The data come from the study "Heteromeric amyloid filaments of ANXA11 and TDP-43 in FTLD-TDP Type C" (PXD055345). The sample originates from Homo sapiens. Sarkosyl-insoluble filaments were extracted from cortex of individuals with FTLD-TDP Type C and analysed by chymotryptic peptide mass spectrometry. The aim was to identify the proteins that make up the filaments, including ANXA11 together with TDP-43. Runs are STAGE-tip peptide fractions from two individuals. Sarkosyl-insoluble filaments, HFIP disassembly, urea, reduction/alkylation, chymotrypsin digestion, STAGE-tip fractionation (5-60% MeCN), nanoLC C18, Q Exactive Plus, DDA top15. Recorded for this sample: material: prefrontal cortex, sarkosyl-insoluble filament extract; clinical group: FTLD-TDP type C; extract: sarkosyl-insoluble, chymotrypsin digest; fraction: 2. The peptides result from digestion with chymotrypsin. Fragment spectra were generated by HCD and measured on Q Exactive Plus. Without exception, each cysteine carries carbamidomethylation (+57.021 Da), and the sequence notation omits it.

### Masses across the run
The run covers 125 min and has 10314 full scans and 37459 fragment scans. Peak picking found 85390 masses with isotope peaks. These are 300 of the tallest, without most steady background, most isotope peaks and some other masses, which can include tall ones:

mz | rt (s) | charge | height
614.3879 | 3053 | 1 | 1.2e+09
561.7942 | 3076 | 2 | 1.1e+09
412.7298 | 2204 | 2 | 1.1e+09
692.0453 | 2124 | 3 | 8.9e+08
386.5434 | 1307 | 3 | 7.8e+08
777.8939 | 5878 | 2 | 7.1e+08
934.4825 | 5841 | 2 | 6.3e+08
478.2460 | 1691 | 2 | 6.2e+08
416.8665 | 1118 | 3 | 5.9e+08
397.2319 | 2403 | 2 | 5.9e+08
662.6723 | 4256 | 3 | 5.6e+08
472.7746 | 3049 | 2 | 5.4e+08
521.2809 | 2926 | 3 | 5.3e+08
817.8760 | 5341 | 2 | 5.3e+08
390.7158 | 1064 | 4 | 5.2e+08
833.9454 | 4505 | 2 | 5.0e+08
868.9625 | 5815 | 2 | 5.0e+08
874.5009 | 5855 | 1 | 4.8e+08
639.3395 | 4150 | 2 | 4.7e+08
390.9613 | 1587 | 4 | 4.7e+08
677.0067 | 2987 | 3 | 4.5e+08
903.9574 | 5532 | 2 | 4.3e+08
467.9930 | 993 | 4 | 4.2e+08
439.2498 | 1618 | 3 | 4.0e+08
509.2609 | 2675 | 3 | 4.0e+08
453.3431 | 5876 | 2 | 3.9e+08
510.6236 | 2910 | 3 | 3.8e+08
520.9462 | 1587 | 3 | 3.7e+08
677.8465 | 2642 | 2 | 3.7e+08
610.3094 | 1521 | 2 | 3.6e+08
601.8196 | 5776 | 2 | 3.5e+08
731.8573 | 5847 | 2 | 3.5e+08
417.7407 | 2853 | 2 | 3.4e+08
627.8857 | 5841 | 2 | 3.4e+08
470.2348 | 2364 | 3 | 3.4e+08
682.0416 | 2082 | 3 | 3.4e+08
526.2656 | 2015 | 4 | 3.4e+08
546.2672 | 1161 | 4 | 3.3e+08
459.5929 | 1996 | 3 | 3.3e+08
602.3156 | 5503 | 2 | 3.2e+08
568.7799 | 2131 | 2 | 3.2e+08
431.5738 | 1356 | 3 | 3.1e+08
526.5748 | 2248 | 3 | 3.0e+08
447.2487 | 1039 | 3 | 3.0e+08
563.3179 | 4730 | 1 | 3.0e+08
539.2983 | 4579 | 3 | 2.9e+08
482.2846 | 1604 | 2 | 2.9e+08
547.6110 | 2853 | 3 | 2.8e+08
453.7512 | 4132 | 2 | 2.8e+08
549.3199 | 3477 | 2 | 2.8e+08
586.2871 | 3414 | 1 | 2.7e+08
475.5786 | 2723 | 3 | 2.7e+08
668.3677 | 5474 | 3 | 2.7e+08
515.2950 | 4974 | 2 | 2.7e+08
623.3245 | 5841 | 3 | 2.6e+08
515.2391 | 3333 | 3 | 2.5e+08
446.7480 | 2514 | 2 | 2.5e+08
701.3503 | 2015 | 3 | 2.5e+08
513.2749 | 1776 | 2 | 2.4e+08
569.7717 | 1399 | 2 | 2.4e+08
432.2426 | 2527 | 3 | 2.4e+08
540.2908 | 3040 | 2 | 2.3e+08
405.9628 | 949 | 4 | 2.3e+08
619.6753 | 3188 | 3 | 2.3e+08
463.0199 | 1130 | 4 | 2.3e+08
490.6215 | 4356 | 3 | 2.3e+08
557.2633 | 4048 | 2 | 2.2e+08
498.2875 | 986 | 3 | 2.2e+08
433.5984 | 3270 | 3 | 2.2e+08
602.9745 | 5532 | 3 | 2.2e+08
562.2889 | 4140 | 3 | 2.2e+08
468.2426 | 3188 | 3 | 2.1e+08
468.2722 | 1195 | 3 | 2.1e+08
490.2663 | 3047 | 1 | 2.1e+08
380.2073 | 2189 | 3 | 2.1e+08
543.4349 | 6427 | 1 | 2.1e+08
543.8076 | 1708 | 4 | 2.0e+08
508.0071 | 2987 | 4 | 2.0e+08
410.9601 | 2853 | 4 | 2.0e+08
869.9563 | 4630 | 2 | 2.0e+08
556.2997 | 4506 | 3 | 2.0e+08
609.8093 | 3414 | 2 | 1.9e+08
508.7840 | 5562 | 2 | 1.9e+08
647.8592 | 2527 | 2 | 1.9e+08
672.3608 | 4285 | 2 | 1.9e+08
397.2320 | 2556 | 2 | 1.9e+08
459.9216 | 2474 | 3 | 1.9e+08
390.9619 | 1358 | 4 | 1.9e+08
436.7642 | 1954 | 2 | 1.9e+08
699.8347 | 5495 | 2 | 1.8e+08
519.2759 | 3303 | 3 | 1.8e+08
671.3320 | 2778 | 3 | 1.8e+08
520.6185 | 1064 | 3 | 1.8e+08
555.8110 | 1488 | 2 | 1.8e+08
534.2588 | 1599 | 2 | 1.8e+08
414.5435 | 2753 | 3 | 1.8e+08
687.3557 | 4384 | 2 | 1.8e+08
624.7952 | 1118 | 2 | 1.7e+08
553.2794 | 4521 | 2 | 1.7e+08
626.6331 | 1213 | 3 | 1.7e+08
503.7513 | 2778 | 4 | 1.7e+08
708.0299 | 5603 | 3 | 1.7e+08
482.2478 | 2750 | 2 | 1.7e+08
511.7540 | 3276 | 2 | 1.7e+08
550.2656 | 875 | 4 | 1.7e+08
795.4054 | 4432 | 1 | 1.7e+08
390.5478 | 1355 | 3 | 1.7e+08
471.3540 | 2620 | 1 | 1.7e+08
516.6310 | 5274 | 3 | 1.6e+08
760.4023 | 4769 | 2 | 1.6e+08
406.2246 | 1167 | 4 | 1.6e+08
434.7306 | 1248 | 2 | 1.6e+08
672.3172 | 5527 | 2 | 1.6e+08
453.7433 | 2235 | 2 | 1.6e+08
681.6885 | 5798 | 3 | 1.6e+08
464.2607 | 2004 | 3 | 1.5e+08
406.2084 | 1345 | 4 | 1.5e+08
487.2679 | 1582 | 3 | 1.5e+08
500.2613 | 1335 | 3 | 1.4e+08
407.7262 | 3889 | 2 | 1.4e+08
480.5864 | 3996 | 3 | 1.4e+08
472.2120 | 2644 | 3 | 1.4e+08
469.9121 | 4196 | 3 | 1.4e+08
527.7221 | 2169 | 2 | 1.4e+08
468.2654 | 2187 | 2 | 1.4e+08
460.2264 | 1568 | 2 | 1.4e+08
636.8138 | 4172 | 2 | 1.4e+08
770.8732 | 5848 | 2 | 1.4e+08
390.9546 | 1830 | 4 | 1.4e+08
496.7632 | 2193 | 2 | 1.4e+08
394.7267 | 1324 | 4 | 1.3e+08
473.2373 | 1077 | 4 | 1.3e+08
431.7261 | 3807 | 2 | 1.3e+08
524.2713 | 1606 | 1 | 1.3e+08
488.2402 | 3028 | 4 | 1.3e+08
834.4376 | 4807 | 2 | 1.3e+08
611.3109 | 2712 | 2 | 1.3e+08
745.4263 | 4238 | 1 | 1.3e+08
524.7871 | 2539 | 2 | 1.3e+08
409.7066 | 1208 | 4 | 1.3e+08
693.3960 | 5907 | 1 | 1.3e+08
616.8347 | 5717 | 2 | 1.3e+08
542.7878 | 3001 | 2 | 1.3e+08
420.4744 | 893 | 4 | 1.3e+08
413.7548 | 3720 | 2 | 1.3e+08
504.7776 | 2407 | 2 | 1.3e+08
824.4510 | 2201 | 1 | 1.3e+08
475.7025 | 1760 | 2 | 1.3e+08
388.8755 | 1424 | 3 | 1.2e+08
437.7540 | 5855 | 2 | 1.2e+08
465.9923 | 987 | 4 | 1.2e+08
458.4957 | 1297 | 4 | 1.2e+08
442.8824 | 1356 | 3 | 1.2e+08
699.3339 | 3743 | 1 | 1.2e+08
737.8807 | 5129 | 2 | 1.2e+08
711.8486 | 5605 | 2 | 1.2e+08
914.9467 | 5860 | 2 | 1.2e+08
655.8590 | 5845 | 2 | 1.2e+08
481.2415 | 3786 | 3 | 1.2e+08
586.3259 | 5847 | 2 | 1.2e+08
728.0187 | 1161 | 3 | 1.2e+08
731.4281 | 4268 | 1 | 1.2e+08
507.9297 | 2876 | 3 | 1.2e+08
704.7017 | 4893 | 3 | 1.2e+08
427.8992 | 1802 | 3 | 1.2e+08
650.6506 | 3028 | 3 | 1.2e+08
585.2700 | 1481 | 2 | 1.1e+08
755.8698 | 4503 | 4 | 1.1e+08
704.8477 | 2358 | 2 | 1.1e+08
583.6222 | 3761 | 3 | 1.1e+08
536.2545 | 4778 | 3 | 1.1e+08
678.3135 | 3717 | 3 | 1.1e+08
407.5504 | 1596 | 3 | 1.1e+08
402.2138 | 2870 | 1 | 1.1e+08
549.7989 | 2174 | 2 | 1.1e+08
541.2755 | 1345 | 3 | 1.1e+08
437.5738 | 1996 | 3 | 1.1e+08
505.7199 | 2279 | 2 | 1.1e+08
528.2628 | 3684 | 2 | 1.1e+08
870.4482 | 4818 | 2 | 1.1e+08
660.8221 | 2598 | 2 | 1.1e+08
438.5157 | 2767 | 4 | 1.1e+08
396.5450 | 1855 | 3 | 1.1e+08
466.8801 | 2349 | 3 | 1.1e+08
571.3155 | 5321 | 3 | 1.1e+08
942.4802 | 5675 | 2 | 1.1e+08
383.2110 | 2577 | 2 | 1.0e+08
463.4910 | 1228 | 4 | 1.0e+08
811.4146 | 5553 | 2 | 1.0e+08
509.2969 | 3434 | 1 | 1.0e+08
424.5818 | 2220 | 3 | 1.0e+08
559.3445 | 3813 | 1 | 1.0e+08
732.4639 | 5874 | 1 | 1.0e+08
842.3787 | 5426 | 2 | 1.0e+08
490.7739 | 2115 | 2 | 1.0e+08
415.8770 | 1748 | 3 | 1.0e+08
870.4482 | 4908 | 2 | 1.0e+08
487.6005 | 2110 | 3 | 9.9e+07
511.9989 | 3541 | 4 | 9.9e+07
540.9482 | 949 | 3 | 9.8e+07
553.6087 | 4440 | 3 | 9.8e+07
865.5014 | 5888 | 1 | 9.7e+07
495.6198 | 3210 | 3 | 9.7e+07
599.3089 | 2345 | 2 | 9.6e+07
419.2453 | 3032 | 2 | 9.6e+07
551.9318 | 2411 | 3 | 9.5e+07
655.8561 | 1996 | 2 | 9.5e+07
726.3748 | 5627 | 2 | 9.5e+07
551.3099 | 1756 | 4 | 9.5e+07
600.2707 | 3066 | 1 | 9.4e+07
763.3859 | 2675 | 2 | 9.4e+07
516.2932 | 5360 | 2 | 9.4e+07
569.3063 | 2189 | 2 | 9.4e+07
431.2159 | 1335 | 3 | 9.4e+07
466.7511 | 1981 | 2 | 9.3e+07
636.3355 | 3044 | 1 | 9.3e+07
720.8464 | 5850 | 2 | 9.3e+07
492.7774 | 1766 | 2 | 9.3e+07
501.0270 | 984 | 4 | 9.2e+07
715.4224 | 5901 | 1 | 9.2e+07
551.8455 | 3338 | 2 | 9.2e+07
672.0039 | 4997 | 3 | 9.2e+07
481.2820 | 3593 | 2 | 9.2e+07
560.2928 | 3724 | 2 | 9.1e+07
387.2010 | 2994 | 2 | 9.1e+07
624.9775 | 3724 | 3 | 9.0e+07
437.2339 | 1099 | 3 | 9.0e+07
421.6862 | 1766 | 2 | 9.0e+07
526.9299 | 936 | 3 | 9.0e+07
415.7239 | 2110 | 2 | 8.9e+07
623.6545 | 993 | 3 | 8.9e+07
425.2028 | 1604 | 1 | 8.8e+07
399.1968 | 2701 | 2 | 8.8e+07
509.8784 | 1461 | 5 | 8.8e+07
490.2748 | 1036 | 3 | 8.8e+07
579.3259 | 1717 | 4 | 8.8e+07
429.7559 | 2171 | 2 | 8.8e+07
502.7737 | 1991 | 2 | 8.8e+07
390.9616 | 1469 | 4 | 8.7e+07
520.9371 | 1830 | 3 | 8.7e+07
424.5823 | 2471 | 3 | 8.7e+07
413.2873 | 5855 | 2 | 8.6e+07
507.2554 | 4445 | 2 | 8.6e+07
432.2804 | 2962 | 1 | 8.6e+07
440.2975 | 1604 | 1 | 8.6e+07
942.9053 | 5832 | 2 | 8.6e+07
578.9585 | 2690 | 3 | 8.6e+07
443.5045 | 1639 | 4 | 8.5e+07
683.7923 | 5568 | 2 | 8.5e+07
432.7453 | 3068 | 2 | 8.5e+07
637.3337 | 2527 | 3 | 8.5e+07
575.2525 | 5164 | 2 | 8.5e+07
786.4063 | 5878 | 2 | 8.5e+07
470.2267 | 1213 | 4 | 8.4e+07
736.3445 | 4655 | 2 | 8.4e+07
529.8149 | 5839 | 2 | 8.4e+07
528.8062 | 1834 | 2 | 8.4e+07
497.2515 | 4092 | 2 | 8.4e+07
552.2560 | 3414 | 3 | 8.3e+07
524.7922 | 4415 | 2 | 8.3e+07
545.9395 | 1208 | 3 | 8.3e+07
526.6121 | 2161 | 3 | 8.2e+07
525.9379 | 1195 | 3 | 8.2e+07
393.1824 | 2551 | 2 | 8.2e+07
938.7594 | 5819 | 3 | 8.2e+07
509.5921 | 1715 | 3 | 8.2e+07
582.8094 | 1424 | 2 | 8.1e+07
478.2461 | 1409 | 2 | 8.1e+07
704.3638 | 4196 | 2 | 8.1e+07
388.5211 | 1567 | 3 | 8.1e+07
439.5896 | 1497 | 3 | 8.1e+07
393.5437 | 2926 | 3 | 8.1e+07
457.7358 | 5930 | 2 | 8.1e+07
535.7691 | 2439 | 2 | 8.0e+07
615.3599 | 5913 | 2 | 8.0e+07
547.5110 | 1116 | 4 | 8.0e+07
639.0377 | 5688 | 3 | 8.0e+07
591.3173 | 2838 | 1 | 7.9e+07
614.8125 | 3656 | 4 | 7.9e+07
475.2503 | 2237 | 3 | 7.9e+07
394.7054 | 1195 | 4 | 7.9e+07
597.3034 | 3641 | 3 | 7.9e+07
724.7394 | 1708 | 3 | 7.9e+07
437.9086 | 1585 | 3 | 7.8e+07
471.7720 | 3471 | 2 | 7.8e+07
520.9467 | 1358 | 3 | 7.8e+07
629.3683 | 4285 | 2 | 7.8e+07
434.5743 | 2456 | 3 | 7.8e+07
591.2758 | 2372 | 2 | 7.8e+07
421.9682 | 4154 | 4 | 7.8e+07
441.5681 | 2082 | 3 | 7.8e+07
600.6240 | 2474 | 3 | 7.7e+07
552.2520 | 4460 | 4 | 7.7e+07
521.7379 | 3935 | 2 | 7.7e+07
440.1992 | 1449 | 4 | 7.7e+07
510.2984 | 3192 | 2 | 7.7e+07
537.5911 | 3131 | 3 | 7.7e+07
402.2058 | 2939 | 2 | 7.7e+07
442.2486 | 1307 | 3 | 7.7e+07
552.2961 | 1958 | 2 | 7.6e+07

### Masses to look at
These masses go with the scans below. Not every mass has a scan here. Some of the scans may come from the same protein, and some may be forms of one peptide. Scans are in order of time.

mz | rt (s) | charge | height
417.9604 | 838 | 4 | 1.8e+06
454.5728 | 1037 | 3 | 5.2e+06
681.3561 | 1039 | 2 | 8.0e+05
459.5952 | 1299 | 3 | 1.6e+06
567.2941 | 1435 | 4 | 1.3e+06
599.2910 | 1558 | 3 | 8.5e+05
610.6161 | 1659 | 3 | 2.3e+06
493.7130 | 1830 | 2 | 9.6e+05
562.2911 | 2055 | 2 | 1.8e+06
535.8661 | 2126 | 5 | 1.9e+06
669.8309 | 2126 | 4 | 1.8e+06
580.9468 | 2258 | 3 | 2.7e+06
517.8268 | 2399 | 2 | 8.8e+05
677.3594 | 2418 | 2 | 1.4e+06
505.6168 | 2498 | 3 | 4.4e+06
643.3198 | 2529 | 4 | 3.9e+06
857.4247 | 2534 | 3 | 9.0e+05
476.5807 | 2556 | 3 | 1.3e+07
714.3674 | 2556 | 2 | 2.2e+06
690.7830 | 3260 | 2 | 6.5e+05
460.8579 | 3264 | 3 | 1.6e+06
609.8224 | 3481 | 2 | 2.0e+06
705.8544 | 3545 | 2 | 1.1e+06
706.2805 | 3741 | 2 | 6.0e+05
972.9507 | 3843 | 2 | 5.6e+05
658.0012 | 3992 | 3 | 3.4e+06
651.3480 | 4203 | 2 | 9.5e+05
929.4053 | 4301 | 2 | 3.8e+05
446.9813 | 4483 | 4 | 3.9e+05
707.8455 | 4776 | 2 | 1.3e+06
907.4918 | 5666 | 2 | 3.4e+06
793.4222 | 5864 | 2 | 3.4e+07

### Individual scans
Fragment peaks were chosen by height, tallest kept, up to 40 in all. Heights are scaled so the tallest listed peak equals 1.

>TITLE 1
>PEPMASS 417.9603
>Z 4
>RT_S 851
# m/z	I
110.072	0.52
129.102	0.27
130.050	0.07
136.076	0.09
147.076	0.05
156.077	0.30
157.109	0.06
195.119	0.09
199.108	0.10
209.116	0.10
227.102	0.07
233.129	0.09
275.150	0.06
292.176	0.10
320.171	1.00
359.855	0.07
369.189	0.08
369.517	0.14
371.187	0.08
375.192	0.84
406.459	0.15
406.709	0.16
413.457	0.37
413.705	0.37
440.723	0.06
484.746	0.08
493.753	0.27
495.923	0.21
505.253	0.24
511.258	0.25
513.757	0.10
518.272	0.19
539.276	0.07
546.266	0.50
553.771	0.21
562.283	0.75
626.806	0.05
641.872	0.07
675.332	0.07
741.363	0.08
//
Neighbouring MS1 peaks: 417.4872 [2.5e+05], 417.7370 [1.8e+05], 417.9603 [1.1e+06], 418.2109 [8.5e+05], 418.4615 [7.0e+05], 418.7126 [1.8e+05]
Fragment matches: 156.077: y1+ | 741.363: y7+ | 371.187: y7++ | 513.757: y9++ | 562.283: y10++ | 375.192: y10+++ | 626.806: y11++ | 675.332: y12++ | 320.171: b2+ | 209.116: b3++ | 546.266: b4+ | 505.253: b13+++ | 440.723: y8-NH3++ | 553.771: y10-NH3++ | 292.176: a2+ | 518.272: a4+ | 413.457: parent-H2O++++ | 413.705: parent-NH3++++ | 199.108: internal PE-CO | 227.102: internal PE | 110.072: Imm-H | 136.076: Imm-Y
Ranking: {"RYPEPERPSSRASH": "90%"}
From: Protein transport protein Sec16A (SEC16A, O15027)

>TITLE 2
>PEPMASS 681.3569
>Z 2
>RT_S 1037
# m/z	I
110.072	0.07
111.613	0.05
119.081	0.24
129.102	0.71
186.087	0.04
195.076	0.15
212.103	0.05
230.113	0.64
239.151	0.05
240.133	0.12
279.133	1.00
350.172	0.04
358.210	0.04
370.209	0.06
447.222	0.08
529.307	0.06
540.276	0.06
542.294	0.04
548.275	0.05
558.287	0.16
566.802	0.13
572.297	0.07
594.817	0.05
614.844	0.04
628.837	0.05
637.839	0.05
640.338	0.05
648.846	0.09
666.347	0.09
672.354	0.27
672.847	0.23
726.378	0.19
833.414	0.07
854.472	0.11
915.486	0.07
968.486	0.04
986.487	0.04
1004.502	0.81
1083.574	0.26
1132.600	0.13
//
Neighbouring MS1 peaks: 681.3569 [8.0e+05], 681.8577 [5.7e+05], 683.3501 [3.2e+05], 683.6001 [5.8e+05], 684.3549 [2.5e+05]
Fragment matches: 279.133: y2+ | 350.172: y3+ | 447.222: y4+ | 548.275: y5+ | 1004.502: y10+ | 1132.600: y11+ | 566.802: y11++ | 230.113: b2+ | 358.210: b3+ | 915.486: b9+ | 1083.574: b11+ | 542.294: b11++ | 986.487: y10-H2O+ | 558.287: y11-NH3++ | 212.103: b2-H2O+ | 672.354: parent-H2O++ | 672.847: parent-NH3++ | 370.209: internal KPGS
Ranking: {"TQKPGSKSTPAPY": "99%"}
From: Regulating synaptic membrane exocytosis protein 1 (RIMS1, Q86UR5)

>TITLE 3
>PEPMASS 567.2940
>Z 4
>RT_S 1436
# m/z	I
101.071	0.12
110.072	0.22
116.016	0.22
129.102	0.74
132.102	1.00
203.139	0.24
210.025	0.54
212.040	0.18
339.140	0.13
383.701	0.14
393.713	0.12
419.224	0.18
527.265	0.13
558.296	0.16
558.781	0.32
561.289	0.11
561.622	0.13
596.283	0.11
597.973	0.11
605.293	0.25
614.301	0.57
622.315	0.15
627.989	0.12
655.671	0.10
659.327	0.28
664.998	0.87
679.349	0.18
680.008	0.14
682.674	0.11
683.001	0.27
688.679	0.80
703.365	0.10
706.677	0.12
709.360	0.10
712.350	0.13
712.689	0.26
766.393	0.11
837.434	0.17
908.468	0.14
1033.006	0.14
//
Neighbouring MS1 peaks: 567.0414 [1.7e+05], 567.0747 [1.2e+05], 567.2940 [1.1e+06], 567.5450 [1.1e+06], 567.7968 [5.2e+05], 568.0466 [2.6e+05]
Fragment matches: 132.102: y1+ | 203.139: y2+ | 339.140: b3+ | 596.283: b5+ | 709.360: b6+ | 527.265: b9++ | 614.301: b11++ | 622.315: b17+++ | 664.998: b18+++ | 688.679: b19+++ | 712.350: b20+++ | 605.293: b11-H2O++ | 101.071: Imm-Q | 110.072: Imm-H | 712.689: b20+++ isotope
Ranking: {"SNHKELKTDSSPNQARAQAAL": "90%"}
From: Polypyrimidine tract-binding protein 1 (PTBP1, P26599)

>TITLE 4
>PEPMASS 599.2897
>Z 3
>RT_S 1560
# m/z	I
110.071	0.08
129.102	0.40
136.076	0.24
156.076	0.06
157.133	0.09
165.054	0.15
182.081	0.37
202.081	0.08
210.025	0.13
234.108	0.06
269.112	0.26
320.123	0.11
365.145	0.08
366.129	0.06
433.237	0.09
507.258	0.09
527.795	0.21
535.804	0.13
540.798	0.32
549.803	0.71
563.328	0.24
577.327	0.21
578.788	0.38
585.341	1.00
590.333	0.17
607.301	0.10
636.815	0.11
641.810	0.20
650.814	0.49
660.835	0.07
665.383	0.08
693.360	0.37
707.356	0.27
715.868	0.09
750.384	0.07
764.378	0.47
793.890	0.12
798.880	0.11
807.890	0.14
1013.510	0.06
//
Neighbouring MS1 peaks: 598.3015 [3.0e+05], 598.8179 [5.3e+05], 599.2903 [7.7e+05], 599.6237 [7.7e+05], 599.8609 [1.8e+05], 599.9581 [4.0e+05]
Fragment matches: 182.081: y1+ | 269.112: y2+ | 578.788: b10++ | 607.301: b11++ | 650.814: b12++ | 707.356: b13++ | 764.378: b14++ | 807.890: b15++ | 365.145: y3-H2O+ | 366.129: y3-NH3+ | 641.810: b12-H2O++ | 136.076: Imm-Y
Ranking: {"VRQPSRESTDGSINSY": "90%"}
From: Regulating synaptic membrane exocytosis protein 1 (RIMS1, Q86UR5)

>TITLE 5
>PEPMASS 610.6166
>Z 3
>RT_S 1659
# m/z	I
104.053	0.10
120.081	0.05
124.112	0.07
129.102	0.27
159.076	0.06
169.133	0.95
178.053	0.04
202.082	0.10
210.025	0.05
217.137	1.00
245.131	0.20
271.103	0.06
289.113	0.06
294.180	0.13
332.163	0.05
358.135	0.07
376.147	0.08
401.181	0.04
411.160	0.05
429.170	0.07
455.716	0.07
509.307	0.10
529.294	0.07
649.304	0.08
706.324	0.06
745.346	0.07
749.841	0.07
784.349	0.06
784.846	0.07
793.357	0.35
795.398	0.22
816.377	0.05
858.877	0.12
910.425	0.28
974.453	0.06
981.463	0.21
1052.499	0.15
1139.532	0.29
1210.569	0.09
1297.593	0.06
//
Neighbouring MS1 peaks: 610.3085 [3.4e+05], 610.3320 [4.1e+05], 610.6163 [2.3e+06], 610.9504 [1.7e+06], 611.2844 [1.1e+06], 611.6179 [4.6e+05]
Fragment matches: 294.180: y2+ | 509.307: y4+ | 795.398: y7+ | 910.425: y8+ | 455.716: y8++ | 981.463: y9+ | 1052.499: y10+ | 1139.532: y11+ | 1210.569: y12+ | 1297.593: y13+ | 649.304: y13++ | 706.324: y14++ | 749.841: y15++ | 793.357: y16++ | 858.877: y17++ | 245.131: b2+ | 332.163: b3+ | 784.349: y16-H2O++ | 784.846: y16-NH3++ | 401.181: b4-H2O+ | 217.137: a2+ | 159.076: internal SA | 202.082: internal SN | 271.103: internal SSN-H2O | 289.113: internal SSN | 358.135: internal AN(+0.98)GN | 376.147: internal SSNS | 104.053: Imm-M | 120.081: Imm-F
Ranking: {"IMSSNSASAAN(+0.98)GNDSKKF": "99%"}
From: Polypyrimidine tract-binding protein 1 (PTBP1, P26599)

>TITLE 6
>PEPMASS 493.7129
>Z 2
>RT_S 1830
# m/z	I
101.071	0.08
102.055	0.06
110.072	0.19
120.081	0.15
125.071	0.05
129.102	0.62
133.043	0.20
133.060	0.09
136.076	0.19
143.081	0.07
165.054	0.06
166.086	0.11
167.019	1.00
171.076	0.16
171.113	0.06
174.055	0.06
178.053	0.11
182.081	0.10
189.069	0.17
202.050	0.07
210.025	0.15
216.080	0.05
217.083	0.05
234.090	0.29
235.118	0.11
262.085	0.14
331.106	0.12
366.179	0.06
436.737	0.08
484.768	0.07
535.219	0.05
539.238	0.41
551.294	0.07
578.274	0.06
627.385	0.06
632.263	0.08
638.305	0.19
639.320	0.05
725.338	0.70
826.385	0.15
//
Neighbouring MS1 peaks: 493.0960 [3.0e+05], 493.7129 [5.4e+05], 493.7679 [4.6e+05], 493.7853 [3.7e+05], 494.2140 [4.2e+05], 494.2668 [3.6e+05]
Fragment matches: 166.086: y1+ | 539.238: y4+ | 638.305: y5+ | 725.338: y6+ | 826.385: y7+ | 262.085: b2+ | 331.106: b3-H2O+ | 133.043: a1+ | 234.090: a2+ | 120.081: Imm-F
Ranking: {"CTSVGRCF": "98%"}
From: Caveolin-2 (CAV2, P51636)

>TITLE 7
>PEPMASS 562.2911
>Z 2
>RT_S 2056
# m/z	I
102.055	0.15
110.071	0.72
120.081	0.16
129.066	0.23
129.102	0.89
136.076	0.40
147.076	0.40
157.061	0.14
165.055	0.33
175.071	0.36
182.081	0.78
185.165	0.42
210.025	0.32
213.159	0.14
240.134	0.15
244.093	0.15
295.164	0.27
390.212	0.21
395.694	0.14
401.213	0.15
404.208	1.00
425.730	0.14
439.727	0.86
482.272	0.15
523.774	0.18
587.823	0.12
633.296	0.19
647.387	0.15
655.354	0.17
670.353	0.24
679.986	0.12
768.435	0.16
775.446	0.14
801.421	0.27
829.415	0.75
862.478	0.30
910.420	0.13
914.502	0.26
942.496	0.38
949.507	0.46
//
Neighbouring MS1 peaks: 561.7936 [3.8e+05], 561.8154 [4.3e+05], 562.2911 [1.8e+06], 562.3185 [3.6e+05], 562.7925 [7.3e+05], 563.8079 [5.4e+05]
Fragment matches: 182.081: y1+ | 295.164: y2+ | 647.387: y5+ | 775.446: y6+ | 862.478: y7+ | 949.507: y8+ | 175.071: b2+ | 633.296: b6+ | 829.415: b8+ | 942.496: b9+ | 157.061: b2-H2O+ | 244.093: b3-H2O+ | 147.076: a2+ | 801.421: a8+ | 914.502: a9+ | 136.076: Imm-Y
Ranking: {"SSSSQRPVIY": "99%"}
From: Leucine-rich glioma-inactivated protein 1 (LGI1, O95970)

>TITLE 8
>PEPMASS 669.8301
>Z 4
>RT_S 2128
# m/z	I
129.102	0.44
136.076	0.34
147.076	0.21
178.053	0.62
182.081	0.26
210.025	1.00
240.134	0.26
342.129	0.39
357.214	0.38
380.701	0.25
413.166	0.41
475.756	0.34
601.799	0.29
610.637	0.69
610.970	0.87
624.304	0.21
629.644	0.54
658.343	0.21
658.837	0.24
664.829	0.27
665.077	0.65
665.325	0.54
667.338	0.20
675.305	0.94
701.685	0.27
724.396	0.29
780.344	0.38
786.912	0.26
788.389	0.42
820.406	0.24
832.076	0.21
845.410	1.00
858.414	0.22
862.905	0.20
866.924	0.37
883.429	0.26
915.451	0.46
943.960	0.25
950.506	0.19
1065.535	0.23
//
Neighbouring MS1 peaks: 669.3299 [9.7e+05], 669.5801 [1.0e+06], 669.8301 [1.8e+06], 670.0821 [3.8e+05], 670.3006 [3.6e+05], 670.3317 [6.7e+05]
Fragment matches: 182.081: y1+ | 950.506: y7+ | 475.756: y7++ | 1065.535: y8+ | 601.799: y9++ | 658.343: y10++ | 786.912: y12++ | 866.924: y13++ | 915.451: y14++ | 610.637: y14+++ | 943.960: y15++ | 629.644: y15+++ | 667.338: y16+++ | 820.406: y20+++ | 858.414: y21+++ | 675.305: b6+ | 788.389: b7+ | 845.410: b8+ | 862.905: b15++ | 664.829: parent-H2O++++ | 665.077: parent-NH3++++ | 136.076: Imm-Y | 610.970: y14+++ isotope | 665.325: parent-NH3++++ isotope
Ranking: {"TNTRSDLGPCEKIHDENLRKQY isolated at M+2": "99%"}
From: Luc7-like protein 3 (LUC7L3, O95232)

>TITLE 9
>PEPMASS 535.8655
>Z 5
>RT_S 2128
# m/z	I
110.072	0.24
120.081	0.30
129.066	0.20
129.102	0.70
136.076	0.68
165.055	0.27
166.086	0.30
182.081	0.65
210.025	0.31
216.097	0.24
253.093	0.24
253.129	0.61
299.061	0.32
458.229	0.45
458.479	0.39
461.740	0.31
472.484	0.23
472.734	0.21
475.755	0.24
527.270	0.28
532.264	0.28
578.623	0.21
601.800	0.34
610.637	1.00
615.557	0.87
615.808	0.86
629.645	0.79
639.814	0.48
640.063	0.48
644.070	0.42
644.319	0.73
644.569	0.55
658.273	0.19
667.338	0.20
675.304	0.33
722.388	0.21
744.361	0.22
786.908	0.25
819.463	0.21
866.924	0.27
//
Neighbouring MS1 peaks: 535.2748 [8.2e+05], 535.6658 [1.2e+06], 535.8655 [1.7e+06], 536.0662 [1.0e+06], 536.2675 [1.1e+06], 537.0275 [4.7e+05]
Fragment matches: 182.081: y1+ | 475.755: y7++ | 601.800: y9++ | 722.388: y11++ | 786.908: y12++ | 866.924: y13++ | 610.637: y14+++ | 629.645: y15+++ | 667.338: y16+++ | 216.097: b2+ | 675.304: b6+ | 658.273: b6-NH3+ | 532.264: parent-NH3^5 | 110.072: Imm-H | 136.076: Imm-Y
Ranking: {"TNTRSDLGPCEKIHDENLRKQY isolated at M+1": "90%"}
From: Luc7-like protein 3 (LUC7L3, O95232)

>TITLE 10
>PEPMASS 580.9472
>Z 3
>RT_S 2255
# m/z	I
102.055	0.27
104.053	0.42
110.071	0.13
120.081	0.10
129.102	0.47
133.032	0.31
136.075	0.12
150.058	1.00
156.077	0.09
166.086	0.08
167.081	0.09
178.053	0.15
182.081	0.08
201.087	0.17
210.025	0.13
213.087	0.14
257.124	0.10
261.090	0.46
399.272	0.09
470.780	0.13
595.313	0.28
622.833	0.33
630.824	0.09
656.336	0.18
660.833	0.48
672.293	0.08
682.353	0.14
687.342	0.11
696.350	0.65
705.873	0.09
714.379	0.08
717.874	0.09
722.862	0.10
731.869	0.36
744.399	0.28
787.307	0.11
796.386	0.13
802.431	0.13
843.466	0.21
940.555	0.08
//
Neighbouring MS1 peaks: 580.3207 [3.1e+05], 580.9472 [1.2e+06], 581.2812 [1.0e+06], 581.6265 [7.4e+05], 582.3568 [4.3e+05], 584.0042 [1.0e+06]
Fragment matches: 150.058: y1+ | 595.313: b11++ | 660.833: b12++ | 696.350: b13++ | 731.869: b14++ | 796.386: b15++ | 261.090: y2-H2O+ | 687.342: b13-H2O++ | 722.862: b14-H2O++ | 201.087: internal AE | 102.055: Imm-E | 104.053: Imm-M
Ranking: {"KSTIQRSTETGMAAEM": "90%"}
From: Regulating synaptic membrane exocytosis protein 1 (RIMS1, Q86UR5)

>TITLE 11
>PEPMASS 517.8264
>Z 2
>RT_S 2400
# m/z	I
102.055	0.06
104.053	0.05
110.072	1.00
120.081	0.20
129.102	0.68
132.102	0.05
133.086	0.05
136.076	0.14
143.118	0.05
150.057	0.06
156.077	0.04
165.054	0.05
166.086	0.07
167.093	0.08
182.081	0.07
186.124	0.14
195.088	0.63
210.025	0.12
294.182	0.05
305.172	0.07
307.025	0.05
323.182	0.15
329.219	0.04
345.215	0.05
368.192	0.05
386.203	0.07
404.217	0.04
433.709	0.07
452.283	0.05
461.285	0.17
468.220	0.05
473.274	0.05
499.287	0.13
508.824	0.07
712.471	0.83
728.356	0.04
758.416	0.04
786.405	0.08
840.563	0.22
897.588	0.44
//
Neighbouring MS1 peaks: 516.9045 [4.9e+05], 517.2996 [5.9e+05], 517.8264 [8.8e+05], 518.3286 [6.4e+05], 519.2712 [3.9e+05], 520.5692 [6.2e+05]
Fragment matches: 132.102: y1+ | 712.471: y6+ | 840.563: y7+ | 897.588: y8+ | 195.088: b2+ | 323.182: b3+ | 345.215: b6++ | 452.283: b8++ | 305.172: b3-H2O+ | 167.093: a2+ | 508.824: parent-H2O++ | 186.124: internal GK | 110.072: Imm-H
Ranking: {"HGKPIRITL": "99%"}
From: Polypyrimidine tract-binding protein 1 (PTBP1, P26599)

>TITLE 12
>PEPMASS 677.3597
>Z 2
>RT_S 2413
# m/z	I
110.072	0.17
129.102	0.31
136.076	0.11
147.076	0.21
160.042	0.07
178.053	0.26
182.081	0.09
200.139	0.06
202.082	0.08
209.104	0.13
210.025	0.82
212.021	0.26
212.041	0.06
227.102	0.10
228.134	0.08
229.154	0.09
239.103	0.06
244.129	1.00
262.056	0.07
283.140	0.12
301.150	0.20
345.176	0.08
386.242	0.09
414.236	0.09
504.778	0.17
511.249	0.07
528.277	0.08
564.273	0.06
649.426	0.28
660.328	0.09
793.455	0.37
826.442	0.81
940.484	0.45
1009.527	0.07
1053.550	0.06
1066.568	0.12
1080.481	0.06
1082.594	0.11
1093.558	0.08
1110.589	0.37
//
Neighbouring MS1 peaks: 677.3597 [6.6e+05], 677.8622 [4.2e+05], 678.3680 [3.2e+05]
Fragment matches: 147.076: y1+ | 244.129: y2+ | 345.176: y3+ | 826.442: y7+ | 940.484: y8+ | 301.150: b3+ | 414.236: b4+ | 528.277: b5+ | 1110.589: b10+ | 227.102: y2-NH3+ | 283.140: b3-H2O+ | 511.249: b5-NH3+ | 1093.558: b10-NH3+ | 386.242: a4+ | 1082.594: a10+ | 200.139: internal NL-CO | 202.082: internal SN | 228.134: internal NL
Ranking: {"VSNLNPERVTPQ": "99%"}
From: Polypyrimidine tract-binding protein 1 (PTBP1, P26599)

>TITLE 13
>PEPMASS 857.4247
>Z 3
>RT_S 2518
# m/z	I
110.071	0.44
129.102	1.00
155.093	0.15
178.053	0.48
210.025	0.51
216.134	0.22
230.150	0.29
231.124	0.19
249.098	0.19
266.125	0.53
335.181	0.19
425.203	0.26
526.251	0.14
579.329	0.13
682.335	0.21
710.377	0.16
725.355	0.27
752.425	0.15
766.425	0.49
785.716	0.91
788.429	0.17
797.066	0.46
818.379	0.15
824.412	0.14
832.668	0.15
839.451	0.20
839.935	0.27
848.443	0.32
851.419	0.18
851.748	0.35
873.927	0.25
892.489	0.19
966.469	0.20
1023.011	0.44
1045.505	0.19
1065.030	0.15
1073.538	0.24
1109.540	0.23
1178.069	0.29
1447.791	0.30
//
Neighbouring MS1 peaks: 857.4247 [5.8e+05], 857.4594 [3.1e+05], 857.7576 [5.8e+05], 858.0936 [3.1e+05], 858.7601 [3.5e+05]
Fragment matches: 425.203: y3+ | 526.251: y4+ | 824.412: y7+ | 818.379: y14++ | 1045.505: y18++ | 1109.540: y19++ | 1178.069: y20++ | 785.716: y20+++ | 216.134: b2+ | 873.927: b15++ | 966.469: b17++ | 1023.011: b18++ | 1073.538: b19++ | 335.181: b3-H2O+ | 1065.030: b19-NH3++ | 851.419: parent-H2O+++ | 851.748: parent-NH3+++ | 110.071: Imm-H
Ranking: {"SKHQNVQLPREGQEDQGLTKDY": "90%"}
From: Polypyrimidine tract-binding protein 1 (PTBP1, P26599)

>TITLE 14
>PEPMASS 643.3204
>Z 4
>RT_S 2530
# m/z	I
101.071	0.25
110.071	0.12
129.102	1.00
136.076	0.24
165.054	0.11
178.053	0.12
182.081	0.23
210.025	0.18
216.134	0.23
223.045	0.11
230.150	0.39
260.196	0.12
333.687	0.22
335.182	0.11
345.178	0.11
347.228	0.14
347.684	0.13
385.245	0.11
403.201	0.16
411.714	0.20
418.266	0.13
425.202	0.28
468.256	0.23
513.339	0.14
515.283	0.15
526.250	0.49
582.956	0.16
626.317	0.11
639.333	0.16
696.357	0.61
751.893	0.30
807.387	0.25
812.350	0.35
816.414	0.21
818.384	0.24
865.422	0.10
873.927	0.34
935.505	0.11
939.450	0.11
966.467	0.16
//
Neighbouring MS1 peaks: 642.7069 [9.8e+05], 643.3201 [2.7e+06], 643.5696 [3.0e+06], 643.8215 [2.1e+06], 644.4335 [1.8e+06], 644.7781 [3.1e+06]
The same neutral mass as scan 13, in a different charge state and at about the same time. Shared peaks include that scan's b2+, b15++, b17++, y3+, y4+ and y14++.
Fragment matches: 182.081: y1+ | 425.202: y3+ | 526.250: y4+ | 639.333: y5+ | 696.357: y6+ | 818.384: y14++ | 216.134: b2+ | 347.684: b6++ | 411.714: b7++ | 935.505: b8+ | 468.256: b8++ | 751.893: b13++ | 816.414: b14++ | 873.927: b15++ | 582.956: b15+++ | 966.467: b17++ | 807.387: y7-NH3+ | 335.182: b3-H2O+ | 403.201: b7-NH3++ | 865.422: b15-NH3++ | 230.150: internal TK | 345.178: internal TKD | 101.071: Imm-Q | 110.071: Imm-H | 136.076: Imm-Y
Ranking: {"SKHQNVQLPREGQEDQGLTKDY": "99%"}
From: Polypyrimidine tract-binding protein 1 (PTBP1, P26599)

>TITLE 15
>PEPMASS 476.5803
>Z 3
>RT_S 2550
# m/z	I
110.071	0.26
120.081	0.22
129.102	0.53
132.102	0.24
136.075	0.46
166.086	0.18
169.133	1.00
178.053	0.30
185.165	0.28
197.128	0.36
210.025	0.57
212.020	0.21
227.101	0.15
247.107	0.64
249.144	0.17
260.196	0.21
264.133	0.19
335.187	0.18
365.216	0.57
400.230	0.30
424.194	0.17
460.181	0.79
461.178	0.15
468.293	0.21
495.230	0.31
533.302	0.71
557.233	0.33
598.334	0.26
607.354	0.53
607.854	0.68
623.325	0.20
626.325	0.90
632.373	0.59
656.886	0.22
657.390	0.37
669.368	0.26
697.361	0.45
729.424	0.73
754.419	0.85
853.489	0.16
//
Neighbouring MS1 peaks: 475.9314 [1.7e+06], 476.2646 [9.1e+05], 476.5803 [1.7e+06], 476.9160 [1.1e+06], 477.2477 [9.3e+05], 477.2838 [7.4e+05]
Fragment matches: 132.102: y1+ | 260.196: y2+ | 468.293: y4+ | 754.419: y7+ | 853.489: y8+ | 460.181: b4-H2O+ | 557.233: b5-H2O+ | 264.133: a2+ | 424.194: internal SAQH | 110.071: Imm-H | 136.075: Imm-Y
Ranking: {"QYADPVSAQHAKL": "90%"}
From: Polypyrimidine tract-binding protein 1 (PTBP1, P26599)

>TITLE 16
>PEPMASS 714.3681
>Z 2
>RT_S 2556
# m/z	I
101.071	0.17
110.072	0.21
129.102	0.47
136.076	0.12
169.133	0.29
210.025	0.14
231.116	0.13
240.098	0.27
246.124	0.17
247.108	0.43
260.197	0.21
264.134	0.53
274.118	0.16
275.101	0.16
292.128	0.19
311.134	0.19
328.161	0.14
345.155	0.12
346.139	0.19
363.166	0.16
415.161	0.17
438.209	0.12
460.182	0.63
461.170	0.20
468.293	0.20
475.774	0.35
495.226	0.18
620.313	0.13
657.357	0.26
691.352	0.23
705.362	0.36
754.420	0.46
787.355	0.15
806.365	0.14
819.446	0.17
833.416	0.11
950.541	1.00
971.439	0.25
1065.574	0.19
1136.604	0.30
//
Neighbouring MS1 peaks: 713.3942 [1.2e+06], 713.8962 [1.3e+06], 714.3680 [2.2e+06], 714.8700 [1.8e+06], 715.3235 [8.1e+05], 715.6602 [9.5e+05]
The same neutral mass as scan 15, at another charge and at about the same time. The peaks in common include that scan's y2+, y4+ and y7+.
Fragment matches: 260.197: y2+ | 468.293: y4+ | 754.420: y7+ | 950.541: y9+ | 475.774: y9++ | 1065.574: y10+ | 1136.604: y11+ | 292.128: b2+ | 363.166: b3+ | 274.118: b2-H2O+ | 275.101: b2-NH3+ | 345.155: b3-H2O+ | 346.139: b3-NH3+ | 460.182: b4-H2O+ | 461.170: b4-NH3+ | 101.071: a1+ | 264.134: a2+ | 705.362: parent-H2O++ | 620.313: internal PVSAQH | 110.072: Imm-H | 136.076: Imm-Y
Ranking: {"QYADPVSAQHAKL": "99%"}
From: Polypyrimidine tract-binding protein 1 (PTBP1, P26599)

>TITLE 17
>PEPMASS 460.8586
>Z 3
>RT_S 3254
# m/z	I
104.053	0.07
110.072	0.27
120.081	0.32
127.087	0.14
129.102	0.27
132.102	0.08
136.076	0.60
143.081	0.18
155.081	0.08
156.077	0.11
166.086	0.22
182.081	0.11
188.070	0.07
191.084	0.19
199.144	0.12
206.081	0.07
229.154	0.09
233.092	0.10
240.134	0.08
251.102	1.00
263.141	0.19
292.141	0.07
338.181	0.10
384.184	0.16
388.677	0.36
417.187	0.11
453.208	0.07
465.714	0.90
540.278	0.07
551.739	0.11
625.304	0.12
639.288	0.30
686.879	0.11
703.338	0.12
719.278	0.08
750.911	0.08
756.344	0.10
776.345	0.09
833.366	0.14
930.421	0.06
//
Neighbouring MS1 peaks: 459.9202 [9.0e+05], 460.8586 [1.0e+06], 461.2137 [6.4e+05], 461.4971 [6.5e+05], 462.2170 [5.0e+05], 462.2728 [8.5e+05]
Fragment matches: 182.081: y1+ | 338.181: y2+ | 453.208: y3+ | 639.288: y4+ | 776.345: y5+ | 388.677: y5++ | 833.366: y6+ | 417.187: y6++ | 930.421: y7+ | 465.714: y7++ | 551.739: y9++ | 251.102: a2+ | 127.087: internal PG-CO | 155.081: internal PG | 292.141: internal PGH | 110.072: Imm-H | 136.076: Imm-Y
Ranking: {"DYGDPGHWDRY": "99%"}
From: Protein transport protein Sec16A (SEC16A, O15027)

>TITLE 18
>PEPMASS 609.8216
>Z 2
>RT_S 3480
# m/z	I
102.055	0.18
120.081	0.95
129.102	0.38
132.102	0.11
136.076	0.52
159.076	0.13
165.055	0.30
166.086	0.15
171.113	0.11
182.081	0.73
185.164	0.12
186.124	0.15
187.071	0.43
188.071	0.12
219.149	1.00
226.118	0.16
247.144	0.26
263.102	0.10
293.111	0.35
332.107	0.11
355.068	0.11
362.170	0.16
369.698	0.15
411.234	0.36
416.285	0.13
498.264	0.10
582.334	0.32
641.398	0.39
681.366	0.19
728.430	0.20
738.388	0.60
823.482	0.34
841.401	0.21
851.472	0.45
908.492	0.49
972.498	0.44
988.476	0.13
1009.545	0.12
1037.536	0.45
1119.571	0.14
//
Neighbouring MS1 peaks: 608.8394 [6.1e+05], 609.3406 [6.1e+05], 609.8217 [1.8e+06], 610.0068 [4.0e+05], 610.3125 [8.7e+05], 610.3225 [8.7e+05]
Fragment matches: 132.102: y1+ | 416.285: y4+ | 641.398: y6+ | 728.430: y7+ | 972.498: y9+ | 1119.571: y10+ | 247.144: b2+ | 362.170: b3+ | 988.476: b9+ | 219.149: a2+ | 332.107: internal DES | 411.234: internal PQGK | 102.055: Imm-E | 120.081: Imm-F
Ranking: {"VFDESPQGKVL": "99%"}
From: Regulating synaptic membrane exocytosis protein 1 (RIMS1, Q86UR5)

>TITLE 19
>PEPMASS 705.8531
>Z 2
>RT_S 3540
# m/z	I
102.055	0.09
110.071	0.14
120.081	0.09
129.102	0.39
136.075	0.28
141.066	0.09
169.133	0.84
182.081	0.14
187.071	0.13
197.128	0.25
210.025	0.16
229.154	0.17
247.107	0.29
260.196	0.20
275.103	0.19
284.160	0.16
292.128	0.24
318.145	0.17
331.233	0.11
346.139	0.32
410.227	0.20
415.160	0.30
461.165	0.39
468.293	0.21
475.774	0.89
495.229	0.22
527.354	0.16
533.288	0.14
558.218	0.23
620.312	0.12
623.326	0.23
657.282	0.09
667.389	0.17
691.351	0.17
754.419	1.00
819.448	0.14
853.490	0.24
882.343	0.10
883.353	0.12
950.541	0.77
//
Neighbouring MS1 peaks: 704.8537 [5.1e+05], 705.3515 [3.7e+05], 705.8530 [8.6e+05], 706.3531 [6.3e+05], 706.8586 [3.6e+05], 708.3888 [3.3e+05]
Against scan 15, the neutral mass is about 17.03 Da lighter. Shared peaks include scan 15's y2+, y4+, y7+ and y8+.
Fragment matches: 260.196: y2+ | 331.233: y3+ | 468.293: y4+ | 667.389: y6+ | 754.419: y7+ | 853.490: y8+ | 950.541: y9+ | 475.774: y9++ | 533.288: y10++ | 275.103: b2+ | 346.139: b3+ | 461.165: b4+ | 558.218: b5+ | 657.282: b6+ | 247.107: a2+ | 318.145: a3+ | 169.133: internal PV-CO | 187.071: internal AD | 197.128: internal PV | 284.160: internal PVS | 620.312: internal PVSAQH | 110.071: Imm-H | 136.075: Imm-Y
Ranking: {"(-17.03)-QYADPVSAQHAKL": "99%"}
From: Polypyrimidine tract-binding protein 1 (PTBP1, P26599)

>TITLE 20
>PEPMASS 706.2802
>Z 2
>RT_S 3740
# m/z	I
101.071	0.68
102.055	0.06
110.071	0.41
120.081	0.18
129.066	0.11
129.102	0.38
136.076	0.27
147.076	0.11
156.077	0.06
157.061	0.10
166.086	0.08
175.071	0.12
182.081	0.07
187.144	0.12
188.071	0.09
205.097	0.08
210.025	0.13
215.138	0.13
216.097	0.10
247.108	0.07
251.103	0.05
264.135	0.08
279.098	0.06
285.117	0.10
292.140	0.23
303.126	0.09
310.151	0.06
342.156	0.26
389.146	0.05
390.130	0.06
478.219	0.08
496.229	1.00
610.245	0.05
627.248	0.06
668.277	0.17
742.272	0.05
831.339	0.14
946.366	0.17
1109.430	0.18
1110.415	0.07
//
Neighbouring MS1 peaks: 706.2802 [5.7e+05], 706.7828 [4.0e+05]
Fragment matches: 205.097: y1+ | 342.156: y2+ | 496.229: y4+ | 668.277: y6+ | 831.339: y7+ | 946.366: y8+ | 1109.430: y9+ | 175.071: b2+ | 303.126: b3+ | 478.219: y4-H2O+ | 610.245: y10-H2O++ | 157.061: b2-H2O+ | 285.117: b3-H2O+ | 147.076: a2+ | 216.097: internal SQ | 251.103: internal YD-CO | 279.098: internal YD | 292.140: internal PGH | 101.071: Imm-Q | 110.071: Imm-H | 136.076: Imm-Y
Ranking: {"SSQYDYGDPGHW": "99%"}
From: Protein transport protein Sec16A (SEC16A, O15027)

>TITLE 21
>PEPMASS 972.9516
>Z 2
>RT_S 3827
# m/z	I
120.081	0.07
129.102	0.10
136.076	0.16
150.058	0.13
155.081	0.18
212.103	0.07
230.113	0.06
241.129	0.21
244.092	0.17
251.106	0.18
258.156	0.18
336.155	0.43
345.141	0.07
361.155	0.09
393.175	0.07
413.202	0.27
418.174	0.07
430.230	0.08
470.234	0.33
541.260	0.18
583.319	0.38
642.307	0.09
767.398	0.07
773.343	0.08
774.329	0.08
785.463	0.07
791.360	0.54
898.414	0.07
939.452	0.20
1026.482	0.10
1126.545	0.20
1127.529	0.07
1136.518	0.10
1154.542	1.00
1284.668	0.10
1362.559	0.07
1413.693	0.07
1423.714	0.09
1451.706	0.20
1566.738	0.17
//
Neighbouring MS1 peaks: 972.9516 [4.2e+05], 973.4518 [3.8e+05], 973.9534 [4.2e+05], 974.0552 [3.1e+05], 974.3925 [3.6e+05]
Fragment matches: 150.058: y1+ | 251.106: y2+ | 791.360: y7+ | 258.156: b2+ | 470.234: b4+ | 583.319: b5+ | 767.398: b7+ | 939.452: b9+ | 1026.482: b10+ | 1154.542: b11+ | 1451.706: b14+ | 1566.738: b15+ | 361.155: y3-H2O+ | 773.343: y7-H2O+ | 774.329: y7-NH3+ | 241.129: b2-NH3+ | 1126.545: a11+ | 1423.714: a14+ | 212.103: internal QT-H2O | 230.113: internal QT | 244.092: internal DQ | 345.141: internal DQT | 413.202: internal DLPS | 541.260: internal PSLDQ | 642.307: internal PSLDQT
Ranking: {"TRPDLPSGDSQPSLDQTM": "99%"}
From: Polypyrimidine tract-binding protein 1 (PTBP1, P26599)

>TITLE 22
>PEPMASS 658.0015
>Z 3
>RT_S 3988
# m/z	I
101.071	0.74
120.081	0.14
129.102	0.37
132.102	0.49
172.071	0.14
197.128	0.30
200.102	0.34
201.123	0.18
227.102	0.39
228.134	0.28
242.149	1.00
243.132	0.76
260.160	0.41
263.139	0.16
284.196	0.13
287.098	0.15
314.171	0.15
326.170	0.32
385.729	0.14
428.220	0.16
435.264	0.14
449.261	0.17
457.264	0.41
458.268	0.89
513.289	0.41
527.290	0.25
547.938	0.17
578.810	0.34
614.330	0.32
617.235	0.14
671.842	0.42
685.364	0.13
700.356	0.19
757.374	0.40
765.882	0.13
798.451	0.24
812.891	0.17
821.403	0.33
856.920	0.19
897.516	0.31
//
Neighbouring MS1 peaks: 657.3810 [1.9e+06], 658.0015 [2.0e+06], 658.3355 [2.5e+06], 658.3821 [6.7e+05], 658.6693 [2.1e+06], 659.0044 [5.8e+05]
Fragment matches: 132.102: y1+ | 260.160: y2+ | 614.330: b5+ | 685.364: b6+ | 798.451: b7+ | 897.516: b8+ | 449.261: b8++ | 513.289: b9++ | 578.810: b10++ | 671.842: b12++ | 700.356: b13++ | 757.374: b14++ | 821.403: b15++ | 856.920: b16++ | 242.149: y2-H2O+ | 243.132: y2-NH3+ | 314.171: y3-NH3+ | 812.891: b15-NH3++ | 172.071: internal GN | 200.102: internal QA | 228.134: internal VQ | 284.196: internal ALV | 287.098: internal DGN | 101.071: Imm-Q
Ranking: {"NKKENALVQMADGNQAQL": "99%"}
From: Polypyrimidine tract-binding protein 1 (PTBP1, P26599)

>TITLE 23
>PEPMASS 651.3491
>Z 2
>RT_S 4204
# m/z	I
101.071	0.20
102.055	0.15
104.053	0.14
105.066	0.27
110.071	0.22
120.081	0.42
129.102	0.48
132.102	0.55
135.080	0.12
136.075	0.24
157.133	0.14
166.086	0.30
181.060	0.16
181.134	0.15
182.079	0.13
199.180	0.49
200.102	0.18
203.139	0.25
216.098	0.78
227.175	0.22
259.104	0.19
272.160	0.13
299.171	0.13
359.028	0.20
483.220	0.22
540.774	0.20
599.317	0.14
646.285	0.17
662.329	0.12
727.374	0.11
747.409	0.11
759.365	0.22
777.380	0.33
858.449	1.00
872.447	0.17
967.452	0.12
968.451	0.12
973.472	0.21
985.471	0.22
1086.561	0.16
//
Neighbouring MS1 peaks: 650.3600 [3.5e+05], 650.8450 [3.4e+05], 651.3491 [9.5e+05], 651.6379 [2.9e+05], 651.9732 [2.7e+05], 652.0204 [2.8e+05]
Fragment matches: 132.102: y1+ | 203.139: y2+ | 200.102: b2+ | 299.171: b3+ | 599.317: b6+ | 727.374: b7+ | 985.471: b10+ | 483.220: b5-NH3+ | 967.452: b10-H2O+ | 968.451: b10-NH3+ | 101.071: a1+ | 259.104: internal SGN
Ranking: {"QAVNSVQSGNLAL isolated at M+1": "99%"}
From: Polypyrimidine tract-binding protein 1 (PTBP1, P26599)

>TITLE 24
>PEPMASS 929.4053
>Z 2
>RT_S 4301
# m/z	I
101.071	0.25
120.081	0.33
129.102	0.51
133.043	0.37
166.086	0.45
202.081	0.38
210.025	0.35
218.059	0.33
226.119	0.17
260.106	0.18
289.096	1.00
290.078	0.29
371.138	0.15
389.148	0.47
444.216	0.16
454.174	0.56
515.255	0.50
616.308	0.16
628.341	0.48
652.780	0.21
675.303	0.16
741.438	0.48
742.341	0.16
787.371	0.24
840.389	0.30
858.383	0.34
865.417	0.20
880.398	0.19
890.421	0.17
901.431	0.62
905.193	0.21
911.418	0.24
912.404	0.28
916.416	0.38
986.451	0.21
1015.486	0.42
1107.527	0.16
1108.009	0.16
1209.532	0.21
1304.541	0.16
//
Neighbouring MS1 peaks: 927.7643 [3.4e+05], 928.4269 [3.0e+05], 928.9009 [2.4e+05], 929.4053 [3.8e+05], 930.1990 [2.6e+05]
Fragment matches: 166.086: y1+ | 454.174: y4+ | 787.371: b7+ | 916.416: b8+ | 1015.486: b9+ | 1304.541: b11+ | 652.780: b11++ | 289.096: internal CGA | 371.138: internal QME-H2O | 389.148: internal QME | 101.071: Imm-Q | 120.081: Imm-F | 133.043: Imm-C(cam)
Ranking: {"AAQEKQMEVCEVCGAF isolated at M+1": "90%"}
From: Luc7-like protein 3 (LUC7L3, O95232)

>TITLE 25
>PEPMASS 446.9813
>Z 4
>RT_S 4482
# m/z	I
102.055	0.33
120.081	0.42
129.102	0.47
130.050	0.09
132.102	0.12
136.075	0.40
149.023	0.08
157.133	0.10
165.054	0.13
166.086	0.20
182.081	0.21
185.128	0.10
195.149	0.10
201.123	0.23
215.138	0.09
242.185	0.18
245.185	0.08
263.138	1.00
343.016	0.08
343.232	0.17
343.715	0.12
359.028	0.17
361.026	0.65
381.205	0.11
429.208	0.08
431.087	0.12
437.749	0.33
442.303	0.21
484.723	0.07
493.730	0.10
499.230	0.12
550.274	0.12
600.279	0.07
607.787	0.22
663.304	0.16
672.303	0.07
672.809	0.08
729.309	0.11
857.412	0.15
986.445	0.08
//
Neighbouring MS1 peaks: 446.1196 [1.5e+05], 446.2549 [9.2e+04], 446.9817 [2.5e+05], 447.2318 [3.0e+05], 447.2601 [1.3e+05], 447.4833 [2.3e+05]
Fragment matches: 182.081: y1+ | 600.279: y4+ | 729.309: y5+ | 857.412: y6+ | 429.208: y6++ | 986.445: y7+ | 493.730: y7++ | 550.274: y8++ | 607.787: y9++ | 672.303: y10++ | 242.185: b2+ | 343.232: b3+ | 442.303: b4+ | 484.723: y7-H2O++ | 663.304: y10-H2O++ | 102.055: Imm-E | 120.081: Imm-F | 136.075: Imm-Y | 672.809: y10++ isotope
Ranking: {"KLTVEDLEKERDFY": "99%"}
From: Microtubule-associated protein RP/EB family member 1 (MAPRE1, Q15691)

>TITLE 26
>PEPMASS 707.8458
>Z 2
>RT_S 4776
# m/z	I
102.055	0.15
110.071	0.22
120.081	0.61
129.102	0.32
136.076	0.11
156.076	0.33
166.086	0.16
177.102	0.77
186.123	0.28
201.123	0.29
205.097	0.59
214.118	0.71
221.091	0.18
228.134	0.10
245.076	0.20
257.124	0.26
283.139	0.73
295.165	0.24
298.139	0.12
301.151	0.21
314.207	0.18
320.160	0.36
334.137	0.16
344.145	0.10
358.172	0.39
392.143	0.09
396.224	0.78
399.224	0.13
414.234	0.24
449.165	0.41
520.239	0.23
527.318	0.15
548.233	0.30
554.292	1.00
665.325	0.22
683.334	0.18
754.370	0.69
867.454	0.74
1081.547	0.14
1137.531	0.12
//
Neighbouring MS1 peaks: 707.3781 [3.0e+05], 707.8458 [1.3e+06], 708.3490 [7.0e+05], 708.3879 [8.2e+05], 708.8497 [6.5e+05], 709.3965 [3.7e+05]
Fragment matches: 156.076: y1+ | 257.124: y2+ | 358.172: y3+ | 554.292: y5+ | 683.334: y6+ | 754.370: y7+ | 867.454: y8+ | 1081.547: y10+ | 205.097: b2+ | 334.137: b3+ | 449.165: b4+ | 548.233: b5+ | 665.325: y6-H2O+ | 177.102: a2+ | 520.239: a5+ | 201.123: internal VT | 245.076: internal ED | 298.139: internal AEP | 344.145: internal EDV | 392.143: internal FED | 399.224: internal DVIA | 102.055: Imm-E | 110.071: Imm-H | 120.081: Imm-F
Ranking: {"GFEDVIAEPVTTH": "99%"}
From: Caveolin-2 (CAV2, P51636)

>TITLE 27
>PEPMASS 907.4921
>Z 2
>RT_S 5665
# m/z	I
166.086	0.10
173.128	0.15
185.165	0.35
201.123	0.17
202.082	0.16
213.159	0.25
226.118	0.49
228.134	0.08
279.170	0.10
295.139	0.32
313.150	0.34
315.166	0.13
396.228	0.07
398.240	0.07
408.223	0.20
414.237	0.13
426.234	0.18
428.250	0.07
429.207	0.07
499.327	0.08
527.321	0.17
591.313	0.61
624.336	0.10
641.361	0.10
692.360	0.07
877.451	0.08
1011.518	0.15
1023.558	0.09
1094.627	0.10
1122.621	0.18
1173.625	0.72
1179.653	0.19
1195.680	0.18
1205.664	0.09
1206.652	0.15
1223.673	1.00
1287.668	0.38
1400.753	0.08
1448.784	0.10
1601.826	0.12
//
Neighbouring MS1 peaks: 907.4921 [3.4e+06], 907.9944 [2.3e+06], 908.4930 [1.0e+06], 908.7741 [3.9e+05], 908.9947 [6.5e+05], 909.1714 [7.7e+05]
Fragment matches: 166.086: y1+ | 279.170: y2+ | 591.313: y5+ | 692.360: y6+ | 1173.625: y10+ | 1287.668: y11+ | 1400.753: y12+ | 1601.826: y14+ | 213.159: b2+ | 414.237: b4+ | 527.321: b5+ | 641.361: b6+ | 1023.558: b9+ | 1122.621: b10+ | 1223.673: b11+ | 1448.784: b13+ | 396.228: b4-H2O+ | 624.336: b6-NH3+ | 1205.664: b11-H2O+ | 1206.652: b11-NH3+ | 185.165: a2+ | 499.327: a5+ | 1094.627: a10+ | 1195.680: a11+ | 173.128: internal VT-CO | 201.123: internal VT | 202.082: internal SN | 226.118: internal PQ | 228.134: internal NL | 295.139: internal PQS-H2O | 313.150: internal PQS | 315.166: internal SNL | 426.234: internal VTPQ | 429.207: internal SNLN
Ranking: {"LVSNLNPERVTPQSLF": "99%"}
From: Polypyrimidine tract-binding protein 1 (PTBP1, P26599)

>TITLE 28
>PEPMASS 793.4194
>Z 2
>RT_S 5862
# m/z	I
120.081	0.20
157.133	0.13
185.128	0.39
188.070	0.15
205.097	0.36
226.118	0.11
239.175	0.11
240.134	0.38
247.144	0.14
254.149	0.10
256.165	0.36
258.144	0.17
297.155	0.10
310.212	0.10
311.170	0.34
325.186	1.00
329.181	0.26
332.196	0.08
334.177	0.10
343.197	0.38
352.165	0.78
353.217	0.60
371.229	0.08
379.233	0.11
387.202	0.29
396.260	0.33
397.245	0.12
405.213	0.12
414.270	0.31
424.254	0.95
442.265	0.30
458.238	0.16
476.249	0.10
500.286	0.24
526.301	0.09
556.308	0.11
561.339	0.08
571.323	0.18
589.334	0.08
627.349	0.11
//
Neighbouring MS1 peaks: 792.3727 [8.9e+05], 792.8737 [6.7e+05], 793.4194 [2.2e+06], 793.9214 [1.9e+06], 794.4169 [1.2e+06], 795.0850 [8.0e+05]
Fragment matches: 405.213: y3+ | 476.249: y4+ | 589.334: y5+ | 329.181: b4+ | 556.308: b6+ | 627.349: b7+ | 387.202: y3-H2O+ | 458.238: y4-H2O+ | 571.323: y5-H2O+ | 254.149: b3-H2O+ | 311.170: b4-H2O+
Ranking: {"SIAGQVAGQQGLAVWT": "90%"}

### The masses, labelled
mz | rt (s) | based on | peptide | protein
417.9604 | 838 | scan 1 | RYPEPERPSSRASH | SEC16A
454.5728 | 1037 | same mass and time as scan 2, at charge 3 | TQKPGSKSTPAPY | RIMS1
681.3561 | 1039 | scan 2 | TQKPGSKSTPAPY | RIMS1
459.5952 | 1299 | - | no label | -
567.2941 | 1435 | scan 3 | SNHKELKTDSSPNQARAQAAL | PTBP1
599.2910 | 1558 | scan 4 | VRQPSRESTDGSINSY | RIMS1
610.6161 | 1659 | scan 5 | IMSSNSASAAN(+0.98)GNDSKKF | PTBP1
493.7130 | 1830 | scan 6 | CTSVGRCF | CAV2
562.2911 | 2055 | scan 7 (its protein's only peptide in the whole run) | SSSSQRPVIY | LGI1 (rests on one peptide)
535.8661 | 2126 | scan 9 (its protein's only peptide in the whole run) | TNTRSDLGPCEKIHDENLRKQY isolated at M+1 | LUC7L3 (rests on one peptide)
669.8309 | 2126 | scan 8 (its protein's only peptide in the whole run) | TNTRSDLGPCEKIHDENLRKQY isolated at M+2 | LUC7L3 (rests on one peptide)
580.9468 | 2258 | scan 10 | KSTIQRSTETGMAAEM | RIMS1
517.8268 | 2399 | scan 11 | HGKPIRITL | PTBP1
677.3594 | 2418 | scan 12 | VSNLNPERVTPQ | PTBP1
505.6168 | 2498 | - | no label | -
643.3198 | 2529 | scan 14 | SKHQNVQLPREGQEDQGLTKDY | PTBP1
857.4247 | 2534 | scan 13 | SKHQNVQLPREGQEDQGLTKDY | PTBP1
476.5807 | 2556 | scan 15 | QYADPVSAQHAKL | PTBP1
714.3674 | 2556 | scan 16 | QYADPVSAQHAKL | PTBP1
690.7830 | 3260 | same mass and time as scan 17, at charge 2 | DYGDPGHWDRY | SEC16A
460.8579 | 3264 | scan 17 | DYGDPGHWDRY | SEC16A
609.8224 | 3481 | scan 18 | VFDESPQGKVL | RIMS1
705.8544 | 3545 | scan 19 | (-17.03)-QYADPVSAQHAKL | PTBP1
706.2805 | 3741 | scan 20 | SSQYDYGDPGHW | SEC16A
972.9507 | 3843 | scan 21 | TRPDLPSGDSQPSLDQTM | PTBP1
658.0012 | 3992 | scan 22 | NKKENALVQMADGNQAQL | PTBP1
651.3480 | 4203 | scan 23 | QAVNSVQSGNLAL isolated at M+1 | PTBP1
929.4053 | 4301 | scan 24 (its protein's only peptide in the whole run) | AAQEKQMEVCEVCGAF isolated at M+1 | LUC7L3 (rests on one peptide)
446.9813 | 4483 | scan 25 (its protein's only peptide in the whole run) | KLTVEDLEKERDFY | MAPRE1 (rests on one peptide)
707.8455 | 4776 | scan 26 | GFEDVIAEPVTTH | CAV2
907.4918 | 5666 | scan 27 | LVSNLNPERVTPQSLF | PTBP1
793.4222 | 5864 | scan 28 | SIAGQVAGQQGLAVWT | -

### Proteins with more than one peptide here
- Scans 1, 17 and 20: 3 peptides of Protein transport protein Sec16A (SEC16A, O15027). These scans cover residues 1214-1227 and 1261-1275 of its 2357 residues.
- Scans 2, 4, 10 and 18: 4 peptides of Regulating synaptic membrane exocytosis protein 1 (RIMS1, Q86UR5). These scans cover residues 1463-1478, 1482-1497, 1564-1576 and 1609-1619 of its 1692 residues.
- Scans 3, 5, 11, 12, 13, 14, 15, 16, 19, 21, 22, 23 and 27: 10 peptides of Polypyrimidine tract-binding protein 1 (PTBP1, P26599). These scans cover residues 30-47, 131-164, 227-239, 276-293, 366-381, 398-415 and 426-456 of its 557 residues.
- Scans 6 and 26: 2 peptides of Caveolin-2 (CAV2, P51636). These scans cover residues 52-64 and 145-152 of its 162 residues.
- Scans 8, 9 and 24: 2 peptides of Luc7-like protein 3 (LUC7L3, O95232). These scans cover residues 49-70 and 183-198 of its 432 residues.